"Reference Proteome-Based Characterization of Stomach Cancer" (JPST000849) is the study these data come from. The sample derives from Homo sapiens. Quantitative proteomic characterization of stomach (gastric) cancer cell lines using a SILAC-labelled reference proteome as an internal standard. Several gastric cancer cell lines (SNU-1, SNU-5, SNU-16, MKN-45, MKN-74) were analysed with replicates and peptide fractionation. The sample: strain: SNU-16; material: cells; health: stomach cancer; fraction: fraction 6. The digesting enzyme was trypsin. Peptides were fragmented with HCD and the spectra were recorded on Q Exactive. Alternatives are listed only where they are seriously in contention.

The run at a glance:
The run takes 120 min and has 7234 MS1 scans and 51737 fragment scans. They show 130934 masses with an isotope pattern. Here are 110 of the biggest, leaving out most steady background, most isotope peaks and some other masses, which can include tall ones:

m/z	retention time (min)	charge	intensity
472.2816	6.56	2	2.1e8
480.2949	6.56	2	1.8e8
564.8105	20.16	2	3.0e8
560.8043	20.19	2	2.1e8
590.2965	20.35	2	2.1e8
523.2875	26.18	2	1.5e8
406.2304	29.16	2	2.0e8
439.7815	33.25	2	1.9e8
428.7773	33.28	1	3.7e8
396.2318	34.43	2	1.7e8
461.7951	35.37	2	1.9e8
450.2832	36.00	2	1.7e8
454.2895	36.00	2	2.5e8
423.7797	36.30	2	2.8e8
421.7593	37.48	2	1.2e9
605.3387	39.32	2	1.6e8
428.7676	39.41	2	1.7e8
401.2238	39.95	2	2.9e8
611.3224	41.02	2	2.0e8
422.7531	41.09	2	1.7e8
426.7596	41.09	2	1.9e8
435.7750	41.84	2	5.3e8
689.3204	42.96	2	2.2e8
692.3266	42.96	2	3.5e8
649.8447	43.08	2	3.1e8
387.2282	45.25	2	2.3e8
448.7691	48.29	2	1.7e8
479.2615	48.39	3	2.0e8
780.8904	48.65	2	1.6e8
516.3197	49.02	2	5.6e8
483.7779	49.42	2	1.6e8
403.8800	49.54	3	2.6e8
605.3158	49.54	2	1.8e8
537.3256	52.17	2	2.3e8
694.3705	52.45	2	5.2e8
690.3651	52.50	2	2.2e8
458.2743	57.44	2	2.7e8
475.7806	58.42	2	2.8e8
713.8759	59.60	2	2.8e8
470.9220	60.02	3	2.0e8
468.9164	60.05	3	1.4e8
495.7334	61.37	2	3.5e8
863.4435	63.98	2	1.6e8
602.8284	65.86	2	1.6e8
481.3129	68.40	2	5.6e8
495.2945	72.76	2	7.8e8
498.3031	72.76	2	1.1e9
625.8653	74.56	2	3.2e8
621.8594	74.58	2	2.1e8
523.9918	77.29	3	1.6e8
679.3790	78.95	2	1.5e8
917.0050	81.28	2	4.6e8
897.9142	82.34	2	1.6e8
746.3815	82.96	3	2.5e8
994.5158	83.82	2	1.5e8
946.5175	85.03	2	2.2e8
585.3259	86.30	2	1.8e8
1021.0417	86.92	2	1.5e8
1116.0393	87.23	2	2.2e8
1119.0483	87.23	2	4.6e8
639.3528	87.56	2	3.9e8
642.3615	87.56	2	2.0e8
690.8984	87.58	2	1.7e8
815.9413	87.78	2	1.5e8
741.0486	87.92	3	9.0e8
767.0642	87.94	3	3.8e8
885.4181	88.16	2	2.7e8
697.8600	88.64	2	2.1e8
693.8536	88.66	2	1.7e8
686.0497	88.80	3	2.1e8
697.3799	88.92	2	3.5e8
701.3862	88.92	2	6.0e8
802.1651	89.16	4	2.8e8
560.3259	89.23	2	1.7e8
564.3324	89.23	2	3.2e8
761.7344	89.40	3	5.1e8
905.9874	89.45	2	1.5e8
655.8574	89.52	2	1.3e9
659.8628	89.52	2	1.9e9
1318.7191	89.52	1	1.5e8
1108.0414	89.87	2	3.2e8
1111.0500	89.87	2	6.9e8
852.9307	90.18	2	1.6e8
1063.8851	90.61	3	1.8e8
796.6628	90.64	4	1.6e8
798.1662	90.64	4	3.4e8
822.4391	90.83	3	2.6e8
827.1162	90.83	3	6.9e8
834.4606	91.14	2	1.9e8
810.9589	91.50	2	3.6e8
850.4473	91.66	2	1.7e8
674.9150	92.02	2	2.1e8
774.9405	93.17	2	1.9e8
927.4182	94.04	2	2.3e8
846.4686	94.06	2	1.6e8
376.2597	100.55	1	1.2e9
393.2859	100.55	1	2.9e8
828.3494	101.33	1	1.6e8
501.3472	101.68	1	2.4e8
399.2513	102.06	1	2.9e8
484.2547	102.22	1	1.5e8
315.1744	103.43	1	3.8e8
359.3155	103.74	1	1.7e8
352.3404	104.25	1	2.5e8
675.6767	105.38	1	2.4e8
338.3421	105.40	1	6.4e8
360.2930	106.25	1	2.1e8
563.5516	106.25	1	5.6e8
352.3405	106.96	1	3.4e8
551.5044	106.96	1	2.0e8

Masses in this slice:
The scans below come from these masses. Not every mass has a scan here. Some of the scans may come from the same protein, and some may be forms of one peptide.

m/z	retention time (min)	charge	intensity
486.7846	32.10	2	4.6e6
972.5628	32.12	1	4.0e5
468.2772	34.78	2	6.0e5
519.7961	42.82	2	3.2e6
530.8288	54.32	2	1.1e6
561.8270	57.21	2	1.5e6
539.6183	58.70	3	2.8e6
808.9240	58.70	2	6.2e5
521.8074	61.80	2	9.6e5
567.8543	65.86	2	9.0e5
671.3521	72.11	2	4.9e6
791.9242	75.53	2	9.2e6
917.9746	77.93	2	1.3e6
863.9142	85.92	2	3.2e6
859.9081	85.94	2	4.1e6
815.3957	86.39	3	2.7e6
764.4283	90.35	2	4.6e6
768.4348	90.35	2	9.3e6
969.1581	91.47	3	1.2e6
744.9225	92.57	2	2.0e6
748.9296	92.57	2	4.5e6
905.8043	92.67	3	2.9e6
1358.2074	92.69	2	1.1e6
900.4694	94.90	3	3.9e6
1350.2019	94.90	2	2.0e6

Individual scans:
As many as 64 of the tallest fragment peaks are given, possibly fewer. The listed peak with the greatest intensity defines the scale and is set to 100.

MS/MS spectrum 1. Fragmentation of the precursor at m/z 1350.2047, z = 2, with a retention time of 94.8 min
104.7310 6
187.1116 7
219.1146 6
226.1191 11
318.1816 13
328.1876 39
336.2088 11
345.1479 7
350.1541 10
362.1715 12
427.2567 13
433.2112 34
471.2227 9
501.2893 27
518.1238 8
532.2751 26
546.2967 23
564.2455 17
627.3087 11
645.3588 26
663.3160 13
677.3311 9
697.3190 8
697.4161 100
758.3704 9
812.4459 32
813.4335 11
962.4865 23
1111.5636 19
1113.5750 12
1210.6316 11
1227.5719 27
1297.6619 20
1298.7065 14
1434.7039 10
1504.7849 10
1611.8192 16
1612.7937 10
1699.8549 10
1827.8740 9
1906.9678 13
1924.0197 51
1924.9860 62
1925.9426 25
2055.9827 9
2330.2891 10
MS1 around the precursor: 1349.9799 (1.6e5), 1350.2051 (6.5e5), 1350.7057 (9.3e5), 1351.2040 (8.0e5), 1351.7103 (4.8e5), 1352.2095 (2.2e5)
Peptide matches:
- VIDVFAMPQSGTGVSVEAVDPVFQAK[+8.0142]: 90%
Peaks accounted for:
ion	m/z
y6+	697.42
y19+	1924.02
b3+	328.19
y7+	812.45
y4+	501.29
b6+	645.36
y19++	962.49
y12+	1297.66
y16+	1611.82
internal-VFA	318.18
b4+	427.26
y19-NH3+	1906.97
internal-DVF	362.17
internal-PQ	226.12
y3-H2O+	336.21
y11+	1210.63
internal-FAM	350.15
b17-H2O+	1699.85

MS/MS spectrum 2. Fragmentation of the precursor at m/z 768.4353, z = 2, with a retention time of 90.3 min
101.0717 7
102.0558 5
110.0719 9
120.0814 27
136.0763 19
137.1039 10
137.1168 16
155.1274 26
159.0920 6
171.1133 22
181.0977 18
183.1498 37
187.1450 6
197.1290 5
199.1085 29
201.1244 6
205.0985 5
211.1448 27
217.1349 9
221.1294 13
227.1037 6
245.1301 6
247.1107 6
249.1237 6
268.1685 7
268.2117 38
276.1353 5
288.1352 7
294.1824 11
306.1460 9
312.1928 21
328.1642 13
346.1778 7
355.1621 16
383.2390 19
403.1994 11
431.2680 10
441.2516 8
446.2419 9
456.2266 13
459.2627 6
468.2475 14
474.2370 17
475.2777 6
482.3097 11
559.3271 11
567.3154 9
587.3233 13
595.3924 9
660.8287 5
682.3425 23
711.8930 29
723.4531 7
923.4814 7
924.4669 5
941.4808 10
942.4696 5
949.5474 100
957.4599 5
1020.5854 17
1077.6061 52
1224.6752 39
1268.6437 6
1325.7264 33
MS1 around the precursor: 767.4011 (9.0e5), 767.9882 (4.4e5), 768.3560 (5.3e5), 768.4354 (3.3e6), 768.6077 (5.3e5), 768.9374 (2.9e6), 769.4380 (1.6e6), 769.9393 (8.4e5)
Peptide matches:
- LPTFGAPEQLVDLK[+8.0142]: 99%
Peaks accounted for:
ion	m/z
y8+	949.55
y10+	1077.61
y11+	1224.68
y2+	268.21
a2+	183.15
y12+	1325.73
y13++	711.89
internal-PT	199.11
b2+	211.14
immonium F	120.08
y1+	155.13
internal-PEQLVD	682.34
internal-PT-CO	171.11
b3+	312.19
y3+	383.24
internal-PT-H2O	181.10
internal-PTFGA	474.24
y9+	1020.59
internal-PEQ	355.16
y1-H2O+	137.12
internal-PEQL	468.25
b6+	587.32
internal-TF-CO	221.13
internal-PTF-H2O	328.16
y4+	482.31
a6+	559.33
internal-PTFG	403.20
b3-H2O+	294.18
a4+	431.27
b9+	941.48
internal-PEQLV	567.32
y5+	595.39
internal-TFG	306.15
b4-H2O+	441.25
internal-PTF	346.18
y6+	723.45
internal-TFG-H2O	288.14
immonium Q	101.07
internal-PE	227.10
b4+	459.26
internal-TF	249.12
y8++	475.28
immonium E	102.06
internal-FG	205.10
internal-FGA	276.14

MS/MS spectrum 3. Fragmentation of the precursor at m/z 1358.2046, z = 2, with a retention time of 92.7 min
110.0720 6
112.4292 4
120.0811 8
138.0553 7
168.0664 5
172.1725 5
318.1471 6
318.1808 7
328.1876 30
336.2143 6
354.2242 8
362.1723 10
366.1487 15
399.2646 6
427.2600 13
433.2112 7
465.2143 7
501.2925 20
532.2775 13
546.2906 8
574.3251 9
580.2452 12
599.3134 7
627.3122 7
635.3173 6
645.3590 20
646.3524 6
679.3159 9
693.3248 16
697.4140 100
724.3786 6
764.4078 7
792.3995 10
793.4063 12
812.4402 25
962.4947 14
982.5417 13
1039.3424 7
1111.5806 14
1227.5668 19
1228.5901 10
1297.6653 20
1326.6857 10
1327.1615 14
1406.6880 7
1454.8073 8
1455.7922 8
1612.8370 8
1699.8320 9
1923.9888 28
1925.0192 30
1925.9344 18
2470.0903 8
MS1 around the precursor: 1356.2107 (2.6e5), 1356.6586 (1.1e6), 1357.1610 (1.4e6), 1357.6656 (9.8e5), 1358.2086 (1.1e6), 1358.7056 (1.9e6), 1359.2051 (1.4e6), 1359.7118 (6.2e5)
Against scan 1, this peptide measures about 16.00 Da heavier. The peaks in common include scan 1's b3+, b4+, b6+, y4+, y6+, y7+, y19+ and y19++.
Peptide matches:
- VIDVFAM[+15.9949]PQSGTGVSVEAVDPVFQAK[+8.0142]: 90%
Peaks accounted for:
ion	m/z
y6+	697.41
b3+	328.19
y19+	1923.99
y7+	812.44
b6+	645.36
y4+	501.29
internal-FAM[+15.9949]	366.15
y10+	1111.58
y19++	962.49
y9+	982.54
b4+	427.26
internal-DVF	362.17
b7+	792.40
b5+	574.33
y3+	354.22
immonium F	120.08
internal-VFAM[+15.9949]	465.21
internal-VFA	318.18
a7+	764.41
internal-DVFA	433.21
y3-H2O+	336.21

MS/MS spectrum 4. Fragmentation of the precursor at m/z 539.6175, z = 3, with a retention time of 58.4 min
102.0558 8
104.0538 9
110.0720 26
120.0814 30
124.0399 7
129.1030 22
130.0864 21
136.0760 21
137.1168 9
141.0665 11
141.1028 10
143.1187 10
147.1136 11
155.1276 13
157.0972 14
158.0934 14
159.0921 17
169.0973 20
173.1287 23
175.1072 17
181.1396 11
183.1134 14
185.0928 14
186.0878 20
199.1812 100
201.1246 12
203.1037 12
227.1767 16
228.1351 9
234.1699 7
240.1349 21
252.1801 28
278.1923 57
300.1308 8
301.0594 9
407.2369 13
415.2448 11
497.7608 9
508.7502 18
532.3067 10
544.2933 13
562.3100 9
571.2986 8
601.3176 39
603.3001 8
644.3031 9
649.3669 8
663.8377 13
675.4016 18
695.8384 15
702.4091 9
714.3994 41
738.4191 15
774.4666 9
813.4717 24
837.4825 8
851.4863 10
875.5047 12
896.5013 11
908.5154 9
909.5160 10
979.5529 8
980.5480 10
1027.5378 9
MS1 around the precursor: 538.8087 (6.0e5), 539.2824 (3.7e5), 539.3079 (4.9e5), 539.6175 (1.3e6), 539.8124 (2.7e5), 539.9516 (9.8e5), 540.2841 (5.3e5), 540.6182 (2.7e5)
Peptide matches:
- LINANM[+15.9949]MVLGHEPR[+6.0201]: 50%
- LINANMM[+15.9949]VLGHEPR[+6.0201]: 45%
The site of the modification is ambiguous.
Peaks accounted for (top candidate):
ion	m/z
a2+	199.18
y2+	278.19
y6+	714.40
y5+	601.32
immonium H	110.07
y7+	813.47
b2+	227.18
y12++	695.84
y4+	544.29
y12-CH4SO++	663.84
y3+	407.24
y1+	181.14
immonium M	104.05
immonium E	102.06
internal-NAN	300.13
y10-CH4SO++	571.30
y10++	603.30

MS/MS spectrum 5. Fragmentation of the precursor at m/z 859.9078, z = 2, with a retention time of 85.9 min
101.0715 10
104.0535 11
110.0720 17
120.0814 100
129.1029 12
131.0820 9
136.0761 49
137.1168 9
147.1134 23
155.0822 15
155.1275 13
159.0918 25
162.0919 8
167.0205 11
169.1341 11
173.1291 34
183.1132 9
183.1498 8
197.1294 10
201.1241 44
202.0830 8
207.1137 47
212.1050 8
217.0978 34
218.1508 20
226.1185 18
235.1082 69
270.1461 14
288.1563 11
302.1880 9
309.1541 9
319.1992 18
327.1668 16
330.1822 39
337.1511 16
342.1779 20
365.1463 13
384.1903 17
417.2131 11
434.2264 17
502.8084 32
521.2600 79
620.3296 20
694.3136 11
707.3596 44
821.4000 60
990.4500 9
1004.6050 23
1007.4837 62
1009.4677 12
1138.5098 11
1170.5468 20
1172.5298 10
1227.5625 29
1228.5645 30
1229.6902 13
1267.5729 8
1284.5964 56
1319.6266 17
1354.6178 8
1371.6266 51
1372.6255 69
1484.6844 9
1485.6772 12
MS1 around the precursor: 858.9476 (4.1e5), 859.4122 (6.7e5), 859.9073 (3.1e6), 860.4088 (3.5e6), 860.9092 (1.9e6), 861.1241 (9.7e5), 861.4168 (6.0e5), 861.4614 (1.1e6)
Peptide matches:
- FSLSGGYWNSVSDTAK: 99%
Peaks accounted for:
ion	m/z
immonium F	120.08
y5+	521.26
y13+ iso1	1372.63
b2+	235.11
y9+	1007.48
y8+	821.40
y12+	1284.60
y13+	1371.63
immonium Y	136.08
a2+	207.11
y7+	707.36
y2-NH3+	201.12
b3-H2O+	330.18
b2-H2O+	217.10
y11+ iso1	1228.56
y11+	1227.56
immonium W	159.09
y1+	147.11
y10+	1170.55
y6+	620.33
y2+	218.15
y3+	319.20
y4+	434.23
internal-SLS-H2O	270.15
internal-SGGY	365.15
y1-H2O+	129.10
internal-SLS	288.16
b7-H2O+	694.31
b4-H2O+	417.21
y9-NH3+	990.45
b12-H2O+	1267.57
internal-NS	202.08

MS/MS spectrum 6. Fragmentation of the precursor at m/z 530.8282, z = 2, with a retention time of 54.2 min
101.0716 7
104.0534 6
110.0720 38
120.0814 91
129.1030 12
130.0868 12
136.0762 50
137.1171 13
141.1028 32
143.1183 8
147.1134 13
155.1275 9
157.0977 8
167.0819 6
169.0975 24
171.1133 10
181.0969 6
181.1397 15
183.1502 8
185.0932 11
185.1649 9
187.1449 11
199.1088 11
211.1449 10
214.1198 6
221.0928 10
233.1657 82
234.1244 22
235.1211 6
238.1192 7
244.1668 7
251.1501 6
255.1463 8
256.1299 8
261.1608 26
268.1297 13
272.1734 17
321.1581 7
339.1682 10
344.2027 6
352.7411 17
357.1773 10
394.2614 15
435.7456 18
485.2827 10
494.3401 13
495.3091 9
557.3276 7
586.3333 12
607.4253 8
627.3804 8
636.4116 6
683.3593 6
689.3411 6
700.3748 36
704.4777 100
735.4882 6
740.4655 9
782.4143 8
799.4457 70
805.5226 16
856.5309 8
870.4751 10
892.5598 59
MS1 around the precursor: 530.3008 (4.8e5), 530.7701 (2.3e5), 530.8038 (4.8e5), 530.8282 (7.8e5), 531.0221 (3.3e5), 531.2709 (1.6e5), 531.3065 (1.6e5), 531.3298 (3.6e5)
Peptide matches:
- APSTPLLTVR[+6.0201]: 99%
Peaks accounted for:
ion	m/z
y6+	704.48
y8+	892.56
a2+	141.10
b2+	169.10
y6++	352.74
y7+	805.52
y7-H2O++	394.26
y1+	181.14
y4+	494.34
b4+	357.18
b4-H2O+	339.17
y9++	495.31
y5+	607.43
b3+	256.13
b3-H2O+	238.12

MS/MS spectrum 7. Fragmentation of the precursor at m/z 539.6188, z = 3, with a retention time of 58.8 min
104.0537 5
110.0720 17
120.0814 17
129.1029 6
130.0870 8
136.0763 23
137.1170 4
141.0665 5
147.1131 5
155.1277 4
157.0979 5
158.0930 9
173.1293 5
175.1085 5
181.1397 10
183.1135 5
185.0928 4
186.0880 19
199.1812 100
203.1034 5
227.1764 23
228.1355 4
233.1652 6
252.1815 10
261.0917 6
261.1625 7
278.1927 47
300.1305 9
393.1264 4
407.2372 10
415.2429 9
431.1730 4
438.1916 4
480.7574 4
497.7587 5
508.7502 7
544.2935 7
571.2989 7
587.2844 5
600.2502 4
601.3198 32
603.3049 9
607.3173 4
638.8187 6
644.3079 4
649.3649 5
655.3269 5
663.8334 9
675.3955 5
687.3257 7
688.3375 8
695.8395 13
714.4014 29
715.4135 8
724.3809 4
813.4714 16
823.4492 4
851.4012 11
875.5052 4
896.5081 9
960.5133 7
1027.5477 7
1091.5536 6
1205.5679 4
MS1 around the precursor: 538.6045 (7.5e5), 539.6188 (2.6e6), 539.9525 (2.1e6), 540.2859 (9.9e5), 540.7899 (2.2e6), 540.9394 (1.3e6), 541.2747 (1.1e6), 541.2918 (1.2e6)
Peptide matches:
- LINANMM[+15.9949]VLGHEPR[+6.0201]: 95%
Peaks accounted for:
ion	m/z
a2+	199.18
y2+	278.19
y5+	601.32
y6+	714.40
b2+	227.18
internal-NA	186.09
immonium H	110.07
y7+	813.47
y12++	695.84
y1+	181.14
y3+	407.24
y10++	603.30
y8-CH4SO+	896.51
internal-NAN	300.13
internal-NA-CO	158.09
y8+	960.51
y9-CH4SO+	1027.55
y12-NH3++	687.33
y10-CH4SO++	571.30
y4+	544.29
y2-NH3+	261.16
y11++	638.82
y9+	1091.55
immonium M	104.05
internal-NMM[+15.9949]	393.13
internal-NANM	431.17
y8++	480.76
internal-IN	228.14

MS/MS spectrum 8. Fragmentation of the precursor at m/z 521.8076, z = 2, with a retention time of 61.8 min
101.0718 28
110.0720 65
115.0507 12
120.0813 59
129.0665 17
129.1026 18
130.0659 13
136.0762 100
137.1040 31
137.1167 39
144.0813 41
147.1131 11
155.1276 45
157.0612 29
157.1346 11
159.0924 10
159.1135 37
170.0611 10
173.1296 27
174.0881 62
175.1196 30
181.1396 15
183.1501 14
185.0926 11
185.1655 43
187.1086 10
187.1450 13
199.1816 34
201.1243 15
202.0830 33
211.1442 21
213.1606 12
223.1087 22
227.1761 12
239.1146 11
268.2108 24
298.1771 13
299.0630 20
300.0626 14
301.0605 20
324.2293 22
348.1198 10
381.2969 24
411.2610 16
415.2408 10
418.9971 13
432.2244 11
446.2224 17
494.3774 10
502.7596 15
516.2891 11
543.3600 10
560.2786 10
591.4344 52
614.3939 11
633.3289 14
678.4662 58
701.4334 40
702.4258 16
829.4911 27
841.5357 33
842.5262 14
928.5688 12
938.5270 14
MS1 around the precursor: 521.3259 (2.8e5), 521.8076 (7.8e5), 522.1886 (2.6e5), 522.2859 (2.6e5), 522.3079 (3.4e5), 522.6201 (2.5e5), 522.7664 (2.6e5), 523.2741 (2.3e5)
Peptide matches:
- NSYSPLLLK[+8.0142]: 99%
Peaks accounted for:
ion	m/z
immonium Y	136.08
a2+	174.09
y6+	678.47
y5+	591.43
y1+	155.13
y1-H2O+	137.12
y7+	841.54
b2+	202.08
y3+	381.30
y2+	268.21
internal-PLL	324.23
internal-SPLL	411.26
internal-SPL	298.18
y8+	928.57
y4+	494.38
b3-NH3+	348.12

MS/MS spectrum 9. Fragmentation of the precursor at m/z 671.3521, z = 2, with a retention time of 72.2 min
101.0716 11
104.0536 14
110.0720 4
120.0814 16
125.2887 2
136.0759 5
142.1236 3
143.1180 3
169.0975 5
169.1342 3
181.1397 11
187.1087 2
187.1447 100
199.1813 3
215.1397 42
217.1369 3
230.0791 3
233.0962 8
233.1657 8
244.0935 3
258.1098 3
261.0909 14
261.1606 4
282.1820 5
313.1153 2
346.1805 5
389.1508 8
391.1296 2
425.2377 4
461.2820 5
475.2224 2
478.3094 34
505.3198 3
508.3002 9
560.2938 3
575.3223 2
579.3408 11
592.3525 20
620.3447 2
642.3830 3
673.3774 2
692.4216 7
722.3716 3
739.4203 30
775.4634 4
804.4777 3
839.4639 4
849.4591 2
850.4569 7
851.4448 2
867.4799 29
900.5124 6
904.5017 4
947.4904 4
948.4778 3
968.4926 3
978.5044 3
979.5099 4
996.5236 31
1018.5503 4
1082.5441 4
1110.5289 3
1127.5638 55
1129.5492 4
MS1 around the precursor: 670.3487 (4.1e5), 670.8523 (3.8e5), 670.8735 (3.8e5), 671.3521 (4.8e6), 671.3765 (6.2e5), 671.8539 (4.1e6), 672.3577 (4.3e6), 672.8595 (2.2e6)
Peptide matches:
- TIMEQFNPSLR[+6.0201]: 99%
Peaks accounted for:
ion	m/z
a2+	187.14
y9+	1127.56
b2+	215.14
y4+	478.31
y8+	996.52
y6+	739.42
y7+	867.48
y5+	592.35
immonium F	120.08
immonium M	104.05
internal-ME	261.09
immonium Q	101.07
y1+	181.14
internal-MEQ	389.15
internal-ME-CO	233.10
y7-NH3+	850.46
b3+	346.18
y4-NH3+	461.28
y7-H2O++	425.24
y8-H2O+ iso1	979.51
y8-H2O+	978.50
internal-EQ	258.11
y9-NH3+	1110.53
y5-NH3+	575.32
b4+	475.22

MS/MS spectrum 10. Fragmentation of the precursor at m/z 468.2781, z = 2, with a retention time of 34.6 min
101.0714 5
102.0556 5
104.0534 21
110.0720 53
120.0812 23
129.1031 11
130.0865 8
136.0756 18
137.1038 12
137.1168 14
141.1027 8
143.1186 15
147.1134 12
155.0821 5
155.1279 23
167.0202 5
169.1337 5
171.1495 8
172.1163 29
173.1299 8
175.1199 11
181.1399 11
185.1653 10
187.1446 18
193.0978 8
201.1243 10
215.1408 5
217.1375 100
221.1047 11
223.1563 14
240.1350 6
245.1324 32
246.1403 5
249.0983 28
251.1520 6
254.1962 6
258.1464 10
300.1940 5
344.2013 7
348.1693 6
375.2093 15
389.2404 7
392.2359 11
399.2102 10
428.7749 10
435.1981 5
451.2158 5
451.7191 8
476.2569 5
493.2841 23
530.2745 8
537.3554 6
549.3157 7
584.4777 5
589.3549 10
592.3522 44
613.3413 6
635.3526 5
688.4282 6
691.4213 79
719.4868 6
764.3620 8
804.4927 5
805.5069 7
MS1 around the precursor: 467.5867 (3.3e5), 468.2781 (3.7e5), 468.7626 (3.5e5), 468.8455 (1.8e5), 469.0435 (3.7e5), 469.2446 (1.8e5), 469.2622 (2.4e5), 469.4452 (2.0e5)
Peptide matches:
- MIVVTPNR[+6.0201]: 99%
Peaks accounted for:
ion	m/z
a2+	217.14
y6+	691.42
y5+	592.35
b2+	245.13
y4+	493.28
immonium M	104.05
y3-NH3+	375.21
y3+	392.24
y1+	181.14
b3+	344.20
internal-VVT	300.19
y4-NH3+	476.26

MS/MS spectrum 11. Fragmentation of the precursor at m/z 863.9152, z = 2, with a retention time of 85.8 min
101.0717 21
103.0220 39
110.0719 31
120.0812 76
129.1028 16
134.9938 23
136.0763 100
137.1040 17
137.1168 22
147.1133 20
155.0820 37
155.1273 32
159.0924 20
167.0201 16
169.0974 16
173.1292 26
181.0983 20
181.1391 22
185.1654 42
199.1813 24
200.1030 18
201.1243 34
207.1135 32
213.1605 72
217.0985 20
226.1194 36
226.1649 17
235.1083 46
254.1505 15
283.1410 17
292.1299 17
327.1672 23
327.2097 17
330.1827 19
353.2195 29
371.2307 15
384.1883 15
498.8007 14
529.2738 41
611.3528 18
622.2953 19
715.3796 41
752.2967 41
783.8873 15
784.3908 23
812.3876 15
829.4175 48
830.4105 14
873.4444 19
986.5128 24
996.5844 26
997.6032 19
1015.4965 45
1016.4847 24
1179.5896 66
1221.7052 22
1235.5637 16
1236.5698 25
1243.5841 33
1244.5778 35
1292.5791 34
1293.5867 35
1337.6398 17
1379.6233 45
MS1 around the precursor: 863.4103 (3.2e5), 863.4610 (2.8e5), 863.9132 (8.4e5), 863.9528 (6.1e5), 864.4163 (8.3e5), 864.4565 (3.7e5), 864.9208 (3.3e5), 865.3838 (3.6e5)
Relative to scan 5, the neutral mass is about 8.01 Da heavier. The peaks in common include that scan's b2+. Moved by the same mass: scan 5's y1+ to 155.13, y2+ to 226.16, y3+ to 327.21, y5+ to 529.27, y7+ to 715.38.
Peptide matches:
- FSLSGGYWNSVSDTAK[+8.0142]: 99%
Peaks accounted for:
ion	m/z
immonium Y	136.08
immonium F	120.08
y8+	829.42
b2+	235.11
y13+	1379.62
y9+	1015.50
y7+	715.38
y5+	529.27
y12+ iso1	1293.59
y12+	1292.58
a2+	207.11
y1+	155.13
y11+ iso1	1236.57
y1-H2O+	137.12
immonium W	159.09
b2-H2O+	217.10
b3-H2O+	330.18
y3+	327.21
y2+	226.16
y11+	1235.56
y8-NH3+	812.39

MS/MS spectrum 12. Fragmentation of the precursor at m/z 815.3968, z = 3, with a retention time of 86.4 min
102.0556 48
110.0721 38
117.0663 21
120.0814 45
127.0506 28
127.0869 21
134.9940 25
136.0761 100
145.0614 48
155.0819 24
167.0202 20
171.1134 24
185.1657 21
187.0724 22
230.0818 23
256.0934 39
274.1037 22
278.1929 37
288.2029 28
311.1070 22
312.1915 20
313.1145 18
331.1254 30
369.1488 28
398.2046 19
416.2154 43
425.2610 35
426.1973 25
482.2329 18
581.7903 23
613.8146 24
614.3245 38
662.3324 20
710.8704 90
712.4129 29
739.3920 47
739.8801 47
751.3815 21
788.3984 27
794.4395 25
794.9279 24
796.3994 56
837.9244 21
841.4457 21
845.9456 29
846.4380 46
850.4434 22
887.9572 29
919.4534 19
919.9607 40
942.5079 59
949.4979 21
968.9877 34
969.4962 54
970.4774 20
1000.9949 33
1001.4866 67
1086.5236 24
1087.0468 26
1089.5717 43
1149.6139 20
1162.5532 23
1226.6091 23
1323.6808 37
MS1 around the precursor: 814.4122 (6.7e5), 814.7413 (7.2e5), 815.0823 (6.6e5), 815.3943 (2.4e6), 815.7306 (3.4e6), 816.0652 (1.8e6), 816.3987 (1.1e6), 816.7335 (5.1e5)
Peptide matches:
- GSEGLYM[+15.9949]VNGPPHFTESTVFPR[+6.0201]: 99%
Peaks accounted for:
ion	m/z
immonium Y	136.08
y12++	710.87
y8+	942.51
y14++	796.40
y17-CH4SO++ iso1	969.50
b2+	145.06
immonium E	102.06
y13++	739.39
immonium F	120.08
y9+	1089.57
y16++ iso1	919.96
b3-H2O+	256.09
immonium H	110.07
y11+	1323.68
y2+	278.19
y3+	425.26
y17-CH4SO++	968.99
y17++	1000.99
b4+	331.13
y15++	845.95
y6+	712.41
b2-H2O+	127.05
b5-H2O+	426.20
internal-GP	155.08
y10++	613.81
internal-GL	171.11
y10+	1226.61
b3+	274.10
internal-YM[+15.9949]	311.11
internal-EG	187.07
a2+	117.07
internal-GP-CO	127.09
y7+	841.45
y11++	662.33
y16++	919.45
b4-H2O+	313.11

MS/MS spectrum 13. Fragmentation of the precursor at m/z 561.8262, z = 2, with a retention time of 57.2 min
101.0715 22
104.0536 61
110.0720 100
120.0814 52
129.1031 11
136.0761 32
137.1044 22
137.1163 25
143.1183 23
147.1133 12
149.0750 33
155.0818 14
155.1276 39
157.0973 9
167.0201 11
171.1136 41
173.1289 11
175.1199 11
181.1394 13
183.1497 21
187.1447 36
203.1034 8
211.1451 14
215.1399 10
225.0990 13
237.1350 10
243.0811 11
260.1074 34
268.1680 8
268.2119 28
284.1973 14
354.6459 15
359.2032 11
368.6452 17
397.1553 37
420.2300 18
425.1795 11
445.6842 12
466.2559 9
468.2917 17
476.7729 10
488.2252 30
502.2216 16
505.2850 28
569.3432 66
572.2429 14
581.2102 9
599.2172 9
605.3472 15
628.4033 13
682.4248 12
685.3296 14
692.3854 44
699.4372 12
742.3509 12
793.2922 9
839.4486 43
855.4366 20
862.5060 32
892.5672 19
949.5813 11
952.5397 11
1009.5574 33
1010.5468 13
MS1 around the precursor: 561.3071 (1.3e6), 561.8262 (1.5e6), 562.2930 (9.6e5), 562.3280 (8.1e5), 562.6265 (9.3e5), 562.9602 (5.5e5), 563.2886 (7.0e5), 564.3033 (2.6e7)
Peptide matches:
- IGLFSHAEIK[+8.0142]: 99%
Peaks accounted for:
ion	m/z
immonium H	110.07
immonium F	120.08
y6+	692.39
y7+	839.45
b2+	171.11
y1+	155.13
y9+	1009.56
y2+	268.21
y9++	505.29
y1-H2O+	137.12
a2+	143.12
b8+	855.44
y7++	420.23
y4+	468.29
y5+	605.35
b3+	284.20
internal-SHAE	425.18
y8+	952.54
y8++	476.77

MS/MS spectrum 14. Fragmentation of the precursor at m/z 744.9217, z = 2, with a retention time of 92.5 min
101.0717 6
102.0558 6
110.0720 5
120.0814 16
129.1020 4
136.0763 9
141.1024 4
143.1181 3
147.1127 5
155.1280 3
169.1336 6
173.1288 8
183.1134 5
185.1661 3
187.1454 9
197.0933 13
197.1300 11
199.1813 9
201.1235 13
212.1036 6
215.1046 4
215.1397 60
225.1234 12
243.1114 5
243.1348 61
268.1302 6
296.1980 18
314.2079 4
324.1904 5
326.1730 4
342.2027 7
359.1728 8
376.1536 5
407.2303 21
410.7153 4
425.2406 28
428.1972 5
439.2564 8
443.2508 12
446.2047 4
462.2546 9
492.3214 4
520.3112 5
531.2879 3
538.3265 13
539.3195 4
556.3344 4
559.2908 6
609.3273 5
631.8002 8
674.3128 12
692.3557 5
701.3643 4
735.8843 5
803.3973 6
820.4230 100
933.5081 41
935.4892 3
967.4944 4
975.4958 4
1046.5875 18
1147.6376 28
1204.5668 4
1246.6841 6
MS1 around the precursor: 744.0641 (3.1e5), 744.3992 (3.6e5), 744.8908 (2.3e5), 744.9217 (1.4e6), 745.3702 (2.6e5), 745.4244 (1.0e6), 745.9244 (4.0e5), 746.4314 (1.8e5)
Peptide matches:
- ELVTIIPNFSLDK: 99%
Peaks accounted for:
ion	m/z
y7+	820.42
b2+	243.13
a2+	215.14
y8+	933.51
y10+	1147.64
b4-H2O+	425.24
y9+	1046.59
immonium F	120.08
internal-VT	201.12
b5-H2O+	538.33
b2-H2O+	225.12
internal-PNFSLD	674.31
b4+	443.25
y4+	462.25
internal-PNF	359.17
internal-VT-CO	173.13
b3+	342.20
internal-PN	212.10
internal-PNFSL	559.29
y7-NH3+	803.40
a1+	102.06
internal-VT-H2O	183.11
b3-H2O+	324.19
y5+	609.33
y1+	147.11
internal-PNFS	446.20
b5+	556.33
y7++	410.72
a3+	314.21
y1-H2O+	129.10

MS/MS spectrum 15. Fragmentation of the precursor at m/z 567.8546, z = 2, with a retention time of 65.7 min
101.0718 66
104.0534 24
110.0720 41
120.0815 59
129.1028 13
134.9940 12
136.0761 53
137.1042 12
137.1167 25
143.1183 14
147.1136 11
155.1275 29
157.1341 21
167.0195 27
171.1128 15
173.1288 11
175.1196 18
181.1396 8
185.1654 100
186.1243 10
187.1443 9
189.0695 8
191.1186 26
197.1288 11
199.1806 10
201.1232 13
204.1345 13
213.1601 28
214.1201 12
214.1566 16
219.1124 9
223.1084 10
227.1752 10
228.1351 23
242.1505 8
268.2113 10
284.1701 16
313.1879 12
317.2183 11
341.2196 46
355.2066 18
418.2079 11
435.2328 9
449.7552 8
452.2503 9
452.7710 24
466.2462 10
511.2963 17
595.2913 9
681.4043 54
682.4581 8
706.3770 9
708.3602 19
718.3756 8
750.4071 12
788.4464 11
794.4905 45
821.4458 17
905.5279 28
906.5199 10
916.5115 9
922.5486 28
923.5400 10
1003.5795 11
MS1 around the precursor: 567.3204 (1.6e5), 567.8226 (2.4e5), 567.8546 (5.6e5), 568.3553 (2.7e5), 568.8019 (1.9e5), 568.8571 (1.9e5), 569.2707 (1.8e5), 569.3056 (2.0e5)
Peptide matches:
- LVQLLGGVAEK[+8.0142]: 99%
Peaks accounted for:
ion	m/z
a2+	185.17
immonium Q	101.07
y7+	681.40
b3+	341.22
y8+	794.49
y1+	155.13
y9-NH3+	905.53
y9+	922.55
b2+	213.16
y1-H2O+	137.12
y9-H2O++	452.77
internal-LGG	228.14
y3+	355.21
y5+	511.30
y2+	284.17
internal-GGV	214.12

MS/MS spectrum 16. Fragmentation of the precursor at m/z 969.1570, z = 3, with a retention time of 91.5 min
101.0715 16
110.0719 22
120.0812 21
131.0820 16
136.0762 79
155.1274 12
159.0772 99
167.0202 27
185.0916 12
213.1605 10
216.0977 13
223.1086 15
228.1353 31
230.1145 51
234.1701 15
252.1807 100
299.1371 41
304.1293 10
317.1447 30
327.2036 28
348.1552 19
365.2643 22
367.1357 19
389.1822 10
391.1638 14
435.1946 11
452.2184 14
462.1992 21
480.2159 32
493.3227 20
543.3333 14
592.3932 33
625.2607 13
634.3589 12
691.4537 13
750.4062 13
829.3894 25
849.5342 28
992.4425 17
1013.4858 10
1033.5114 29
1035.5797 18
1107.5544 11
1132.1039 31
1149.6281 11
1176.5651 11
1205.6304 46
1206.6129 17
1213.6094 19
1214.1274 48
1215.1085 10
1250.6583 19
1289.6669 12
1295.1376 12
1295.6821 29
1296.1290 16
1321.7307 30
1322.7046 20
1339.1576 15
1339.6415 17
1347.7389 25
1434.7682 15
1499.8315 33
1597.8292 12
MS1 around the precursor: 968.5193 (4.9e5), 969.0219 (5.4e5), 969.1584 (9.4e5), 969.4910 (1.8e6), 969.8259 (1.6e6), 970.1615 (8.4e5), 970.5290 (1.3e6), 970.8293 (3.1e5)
Peptide matches:
- TGASYYGEQTLHYIATNGESAVVQLPK[+8.0142]: 99%
Peaks accounted for:
ion	m/z
y2+	252.18
b2+	159.08
immonium Y	136.08
b3+	230.11
b4-H2O+	299.14
y5+	592.39
b5+	480.22
internal-VQ	228.14
y21++	1132.10
b4+	317.14
y13+	1321.73
y8+	849.53
internal-VVQ	327.20
y3+	365.26
immonium H	110.07
b5-H2O+	462.20
y4+	493.32
y22++	1213.61
y12+	1250.66
y10+	1035.58
immonium Q	101.07
a2+	131.08
y2-H2O+	234.17
a5+	452.22
internal-TN	216.10
b6-H2O+	625.26
y6+	691.45
y1+	155.13
y23++	1295.14
y11+	1149.63

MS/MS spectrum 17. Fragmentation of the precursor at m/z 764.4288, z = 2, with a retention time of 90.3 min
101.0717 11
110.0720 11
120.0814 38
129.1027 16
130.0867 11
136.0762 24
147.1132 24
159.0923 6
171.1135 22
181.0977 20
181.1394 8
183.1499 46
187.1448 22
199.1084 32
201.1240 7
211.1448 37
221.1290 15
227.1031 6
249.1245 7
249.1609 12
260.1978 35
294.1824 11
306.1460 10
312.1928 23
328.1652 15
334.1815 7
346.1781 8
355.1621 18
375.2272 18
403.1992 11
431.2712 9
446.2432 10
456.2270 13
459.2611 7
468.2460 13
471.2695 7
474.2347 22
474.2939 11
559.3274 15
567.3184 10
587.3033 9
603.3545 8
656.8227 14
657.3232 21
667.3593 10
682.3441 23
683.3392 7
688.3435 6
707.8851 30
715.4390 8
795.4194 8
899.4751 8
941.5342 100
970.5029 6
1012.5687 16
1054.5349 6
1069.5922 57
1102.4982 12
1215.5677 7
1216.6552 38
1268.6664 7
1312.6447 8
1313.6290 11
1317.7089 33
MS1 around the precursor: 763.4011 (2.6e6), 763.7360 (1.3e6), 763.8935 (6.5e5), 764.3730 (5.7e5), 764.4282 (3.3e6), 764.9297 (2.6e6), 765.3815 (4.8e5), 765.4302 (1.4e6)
Relative to scan 2, the neutral mass is about 8.01 Da lighter. The peaks in common include scan 2's b2+, b3+ and b4+. Moved by the same mass: that scan's y1+ to 147.11, y2+ to 260.20, y3+ to 375.23, y4+ to 474.29, y6+ to 715.44.
Peptide matches:
- LPTFGAPEQLVDLK: 99%
Peaks accounted for:
ion	m/z
y8+	941.53
y10+	1069.59
a2+	183.15
y11+	1216.66
immonium F	120.08
b2+	211.14
y2+	260.20
y12+	1317.71
internal-PT	199.11
y13++	707.89
y1+	147.11
b3+	312.19
internal-PEQLVD	682.34
internal-PT-CO	171.11
internal-PTFGA	474.23
internal-PT-H2O	181.10
internal-PEQ	355.16
y3+	375.23
y9+	1012.57
y1-H2O+	129.10
internal-PTF-H2O	328.17
internal-TF-CO	221.13
internal-PEQL	468.25
immonium Q	101.07
y1-NH3+	130.09
y4+	474.29
b3-H2O+	294.18
internal-PTFG	403.20
internal-PEQLV	567.32
internal-TFG	306.15
internal-PTF	346.18
y6+	715.44
b12+	1268.67
internal-TF	249.12
y8++	471.27
b4+	459.26
internal-PE	227.10

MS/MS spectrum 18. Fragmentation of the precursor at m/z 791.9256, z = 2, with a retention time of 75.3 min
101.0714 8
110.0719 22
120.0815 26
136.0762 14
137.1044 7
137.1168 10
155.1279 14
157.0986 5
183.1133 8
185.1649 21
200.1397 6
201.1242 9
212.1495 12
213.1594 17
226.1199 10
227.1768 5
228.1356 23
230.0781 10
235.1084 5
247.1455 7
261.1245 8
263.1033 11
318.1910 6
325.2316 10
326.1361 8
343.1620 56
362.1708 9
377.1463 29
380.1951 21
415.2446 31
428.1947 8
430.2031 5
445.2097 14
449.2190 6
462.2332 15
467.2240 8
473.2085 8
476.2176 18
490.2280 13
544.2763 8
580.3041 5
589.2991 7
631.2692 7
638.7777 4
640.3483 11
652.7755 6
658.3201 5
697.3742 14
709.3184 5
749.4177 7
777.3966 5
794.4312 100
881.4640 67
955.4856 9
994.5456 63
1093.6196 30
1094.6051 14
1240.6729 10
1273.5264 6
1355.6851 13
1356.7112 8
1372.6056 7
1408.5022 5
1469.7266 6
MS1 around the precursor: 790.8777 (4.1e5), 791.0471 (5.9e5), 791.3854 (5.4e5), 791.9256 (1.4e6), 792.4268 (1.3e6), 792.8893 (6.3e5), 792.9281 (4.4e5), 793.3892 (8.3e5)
Peptide matches:
- INDFVLSPGPQPYK[+8.0142]: 99%
Peaks accounted for:
ion	m/z
y7+	794.43
y8+	881.46
y9+	994.55
b3+	343.16
y3+	415.24
y10+	1093.62
internal-NDF	377.15
immonium F	120.08
b2+	228.14
internal-PGPQ	380.20
internal-VL-CO	185.16
internal-NDFV	476.22
internal-VL	213.16
a4+	462.23
y6+	697.37
y1+	155.13
immonium Y	136.08
y12+	1355.69
b4+	490.23
internal-DF	263.10
y5+	640.35
internal-ND	230.08
y1-H2O+	137.12
y11+	1240.67
internal-PQ	226.12
internal-DFV	362.17
internal-LS	201.12
internal-LS-H2O	183.11
b4-NH3+	473.21
immonium Q	101.07
internal-PY	261.12
b3-NH3+	326.14
internal-FV	247.15
b5+	589.30
a2+	200.14
y2+	318.19
y13+	1469.73
internal-DF-CO	235.11
y7-NH3+	777.40

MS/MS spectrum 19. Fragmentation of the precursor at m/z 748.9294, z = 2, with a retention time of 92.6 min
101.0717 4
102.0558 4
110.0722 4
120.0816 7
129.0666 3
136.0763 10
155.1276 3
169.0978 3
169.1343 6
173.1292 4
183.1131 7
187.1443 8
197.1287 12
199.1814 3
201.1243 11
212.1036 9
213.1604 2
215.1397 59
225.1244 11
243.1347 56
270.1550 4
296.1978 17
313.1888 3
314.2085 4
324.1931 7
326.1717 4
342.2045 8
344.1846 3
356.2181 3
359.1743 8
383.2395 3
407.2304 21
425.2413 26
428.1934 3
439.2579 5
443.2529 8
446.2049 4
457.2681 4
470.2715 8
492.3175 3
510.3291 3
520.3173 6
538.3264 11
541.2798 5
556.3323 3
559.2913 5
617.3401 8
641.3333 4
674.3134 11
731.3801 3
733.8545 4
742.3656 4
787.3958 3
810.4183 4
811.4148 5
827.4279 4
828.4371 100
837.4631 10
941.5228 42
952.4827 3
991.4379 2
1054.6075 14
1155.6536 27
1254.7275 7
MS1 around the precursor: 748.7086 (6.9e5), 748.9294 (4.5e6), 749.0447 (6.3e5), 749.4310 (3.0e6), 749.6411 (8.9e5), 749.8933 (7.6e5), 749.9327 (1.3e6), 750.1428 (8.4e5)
Against scan 14, this peptide measures about 8.02 Da heavier. Recurring here: that scan's b2+, b3+, b4+ and b5+. Shifted by that mass: scan 14's y1+ to 155.13, y4+ to 470.27, y5+ to 617.34, y7+ to 828.44, y8+ to 941.52.
Peptide matches:
- ELVTIIPNFSLDK[+8.0142]: 99%
Peaks accounted for:
ion	m/z
y7+	828.44
a2+	215.14
b2+	243.13
y8+	941.52
y10+	1155.65
b4-H2O+	425.24
y9+	1054.61
internal-PNFSLD	674.31
b5-H2O+	538.33
internal-VT	201.12
b2-H2O+	225.12
internal-PN	212.10
b4+	443.25
b3+	342.20
y4+	470.27
y5+	617.34
internal-PNF	359.17
immonium F	120.08
internal-VT-H2O	183.11
b3-H2O+	324.19
y11+	1254.73
internal-PNFSL	559.29
y7-NH3+	811.41
internal-VT-CO	173.13
internal-PNFS	446.20
y2+	270.16
a1+	102.06
a3+	314.21
y1+	155.13
b5+	556.33
y6+	731.38
y3+	383.24
internal-LV	213.16

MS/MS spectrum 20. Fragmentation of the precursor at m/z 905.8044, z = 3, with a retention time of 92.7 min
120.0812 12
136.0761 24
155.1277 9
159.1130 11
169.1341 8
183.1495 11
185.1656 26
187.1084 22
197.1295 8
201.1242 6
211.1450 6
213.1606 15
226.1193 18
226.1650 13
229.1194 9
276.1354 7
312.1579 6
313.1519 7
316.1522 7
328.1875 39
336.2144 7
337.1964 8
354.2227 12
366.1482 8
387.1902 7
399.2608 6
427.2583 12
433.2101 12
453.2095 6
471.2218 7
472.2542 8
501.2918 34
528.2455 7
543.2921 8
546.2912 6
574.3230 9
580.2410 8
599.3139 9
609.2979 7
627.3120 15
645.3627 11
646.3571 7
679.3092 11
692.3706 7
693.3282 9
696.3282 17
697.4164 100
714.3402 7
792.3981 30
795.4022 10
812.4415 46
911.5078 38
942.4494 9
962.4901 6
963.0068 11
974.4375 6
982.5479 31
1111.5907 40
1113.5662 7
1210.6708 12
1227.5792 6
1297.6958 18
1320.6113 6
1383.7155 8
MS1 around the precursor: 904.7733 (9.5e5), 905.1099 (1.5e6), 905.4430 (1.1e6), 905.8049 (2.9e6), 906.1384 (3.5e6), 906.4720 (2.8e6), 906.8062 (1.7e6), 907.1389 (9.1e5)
Same neutral mass as scan 3, at another charge and at about the same time. The peaks in common include that scan's b6+, b7+, y3+, y4+, y6+, y7+, y9+ and y10+.
Peptide matches:
- VIDVFAM[+15.9949]PQSGTGVSVEAVDPVFQAK[+8.0142]: 99%
Peaks accounted for:
ion	m/z
y6+	697.42
y7+	812.44
y10+	1111.59
b3+	328.19
y8+	911.51
y4+	501.29
y9+	982.55
b7+	792.40
a2+	185.17
internal-VS	187.11
internal-PQ	226.12
y12+	1297.70
b2+	213.16
y2+	226.17
y11+	1210.67
immonium F	120.08
internal-DVFA	433.21
y3+	354.22
b4+	427.26
b6+	645.36
internal-VS-CO	159.11
internal-ID	229.12
y1+	155.13
b5+	574.32
internal-PV	197.13
y3-NH3+	337.20
internal-FAM[+15.9949]	366.15
internal-PVFQ	472.25
internal-PV-CO	169.13
internal-PVFQA	543.29
internal-PQS	313.15
internal-SVE	316.15
internal-FQ	276.14
y3-H2O+	336.21
internal-PQSGT	471.22
internal-PQSGTG	528.25
internal-SVEA	387.19
a4+	399.26
internal-VDP	312.16
internal-ID-CO	201.12

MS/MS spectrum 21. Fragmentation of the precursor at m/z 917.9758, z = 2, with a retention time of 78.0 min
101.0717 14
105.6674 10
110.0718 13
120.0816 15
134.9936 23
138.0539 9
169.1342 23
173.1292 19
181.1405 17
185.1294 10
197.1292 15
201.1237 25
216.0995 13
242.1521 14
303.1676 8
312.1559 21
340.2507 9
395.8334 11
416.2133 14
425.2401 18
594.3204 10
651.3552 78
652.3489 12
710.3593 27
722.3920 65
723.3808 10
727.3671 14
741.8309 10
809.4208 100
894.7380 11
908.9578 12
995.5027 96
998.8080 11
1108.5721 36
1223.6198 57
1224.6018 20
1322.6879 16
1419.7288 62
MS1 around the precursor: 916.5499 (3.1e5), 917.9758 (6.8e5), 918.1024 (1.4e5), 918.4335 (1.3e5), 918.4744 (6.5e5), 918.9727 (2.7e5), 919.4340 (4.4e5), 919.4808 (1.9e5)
Peptide matches:
- VTTNPVDLWSAPSSQAR[+6.0201]: 99%
Peaks accounted for:
ion	m/z
y8+	809.42
y9+	995.50
y6+	651.36
y7+	722.39
y13+	1419.73
y11+	1223.62
y10+	1108.57
y13++	710.36
b2+	201.12
internal-PV-CO	169.13
internal-PVD	312.16
a2+	173.13
internal-PVDL	425.24
y1+	181.14
y12+	1322.69
internal-PV	197.13
immonium Q	101.07
b4+	416.21
b7+	727.37
internal-TN	216.10
precursor-H2O++	908.96
b6-H2O+	594.32

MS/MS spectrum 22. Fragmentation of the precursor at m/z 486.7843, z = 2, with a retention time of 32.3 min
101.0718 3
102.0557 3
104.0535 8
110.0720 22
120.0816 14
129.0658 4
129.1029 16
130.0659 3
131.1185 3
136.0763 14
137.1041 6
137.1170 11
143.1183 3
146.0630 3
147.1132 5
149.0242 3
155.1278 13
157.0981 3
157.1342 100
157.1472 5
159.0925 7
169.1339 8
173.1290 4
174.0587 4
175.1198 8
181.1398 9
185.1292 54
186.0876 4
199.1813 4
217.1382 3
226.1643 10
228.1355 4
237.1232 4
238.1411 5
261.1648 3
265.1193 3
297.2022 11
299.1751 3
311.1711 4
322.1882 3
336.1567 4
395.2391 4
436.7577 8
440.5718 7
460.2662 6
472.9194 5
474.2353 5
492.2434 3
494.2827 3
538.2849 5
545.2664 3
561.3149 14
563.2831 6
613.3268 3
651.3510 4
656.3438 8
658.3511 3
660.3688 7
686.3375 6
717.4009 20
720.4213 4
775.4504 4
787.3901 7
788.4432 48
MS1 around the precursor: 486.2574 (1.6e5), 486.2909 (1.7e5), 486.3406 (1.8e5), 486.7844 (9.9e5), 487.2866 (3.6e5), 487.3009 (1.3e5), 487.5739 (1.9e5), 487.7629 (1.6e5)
Peptide matches:
- ALAGVTYAAK[+8.0142]: 99%
Peaks accounted for:
ion	m/z
a2+	157.13
b2+	185.13
y8+	788.44
y7+	717.40
internal-GV-CO	129.10
immonium Y	136.08
y5+	561.31
y1+	155.13
y3+	297.20
y1-H2O+	137.12
y2+	226.16
y4+	460.27
internal-TYA	336.16
internal-AGV	228.14
internal-TY-CO	237.12
internal-AG	129.07
internal-TY	265.12
internal-AG-CO	101.07
b7-H2O+	658.35
internal-GV	157.10

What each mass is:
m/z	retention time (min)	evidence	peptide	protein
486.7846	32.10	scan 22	ALAGVTYAAK[+8.0142]	BAIAP2
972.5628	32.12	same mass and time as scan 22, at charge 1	ALAGVTYAAK[+8.0142]	BAIAP2
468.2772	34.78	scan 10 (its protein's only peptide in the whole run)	MIVVTPNR[+6.0201]	MIOS (rests on one peptide)
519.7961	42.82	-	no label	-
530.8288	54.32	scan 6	APSTPLLTVR[+6.0201]	EIF2A
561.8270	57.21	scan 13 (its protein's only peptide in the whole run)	IGLFSHAEIK[+8.0142]	UTP6 (rests on one peptide)
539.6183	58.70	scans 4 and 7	LINANMM[+15.9949]VLGHEPR[+6.0201]	PSMD14
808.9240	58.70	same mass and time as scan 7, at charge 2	LINANMM[+15.9949]VLGHEPR[+6.0201]	PSMD14
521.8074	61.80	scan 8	NSYSPLLLK[+8.0142]	NPC1
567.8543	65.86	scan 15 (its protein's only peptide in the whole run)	LVQLLGGVAEK[+8.0142]	PIK3C2A (rests on one peptide)
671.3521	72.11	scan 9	TIMEQFNPSLR[+6.0201]	BAIAP2
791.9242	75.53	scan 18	INDFVLSPGPQPYK[+8.0142]	EIF2A
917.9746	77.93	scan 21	VTTNPVDLWSAPSSQAR[+6.0201]	NPC1
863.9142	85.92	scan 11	FSLSGGYWNSVSDTAK[+8.0142]	RPS6KA3
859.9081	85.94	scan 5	FSLSGGYWNSVSDTAK	RPS6KA3
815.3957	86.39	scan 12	GSEGLYM[+15.9949]VNGPPHFTESTVFPR[+6.0201]	EIF2A
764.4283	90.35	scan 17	LPTFGAPEQLVDLK	TRIM25
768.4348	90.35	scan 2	LPTFGAPEQLVDLK[+8.0142]	TRIM25
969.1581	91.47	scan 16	TGASYYGEQTLHYIATNGESAVVQLPK[+8.0142]	EIF2A
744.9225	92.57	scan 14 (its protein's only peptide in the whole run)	ELVTIIPNFSLDK	GINS2 (rests on one peptide)
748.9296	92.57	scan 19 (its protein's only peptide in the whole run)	ELVTIIPNFSLDK[+8.0142]	GINS2 (rests on one peptide)
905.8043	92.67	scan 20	VIDVFAM[+15.9949]PQSGTGVSVEAVDPVFQAK[+8.0142]	PSMD14
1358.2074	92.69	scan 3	VIDVFAM[+15.9949]PQSGTGVSVEAVDPVFQAK[+8.0142]	PSMD14
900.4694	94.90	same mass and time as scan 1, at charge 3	VIDVFAMPQSGTGVSVEAVDPVFQAK[+8.0142]	PSMD14
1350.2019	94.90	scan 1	VIDVFAMPQSGTGVSVEAVDPVFQAK[+8.0142]	PSMD14

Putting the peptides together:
- Scans 1, 3, 4, 7 and 20: 2 peptides of 26S proteasome non-ATPase regulatory subunit 14 (PSMD14, O00487). These scans cover residues 69-94 and 162-175 of its 310 residues.
- Scans 6, 12, 16 and 18: 4 peptides of Eukaryotic translation initiation factor 2A (EIF2A, Q9BY44). These scans cover residues 2-33, 170-183 and 246-272 of its 585 residues.
- Scans 8 and 21: 2 peptides of NPC intracellular cholesterol transporter 1 (NPC1, O15118). These scans cover residues 373-389 and 823-831 of its 1278 residues.
- Scans 9 and 22: 2 peptides of BAR/IMD domain-containing adapter protein 2 (BAIAP2, Q9UQB8). These scans cover residues 19-29 and 41-50 of its 552 residues.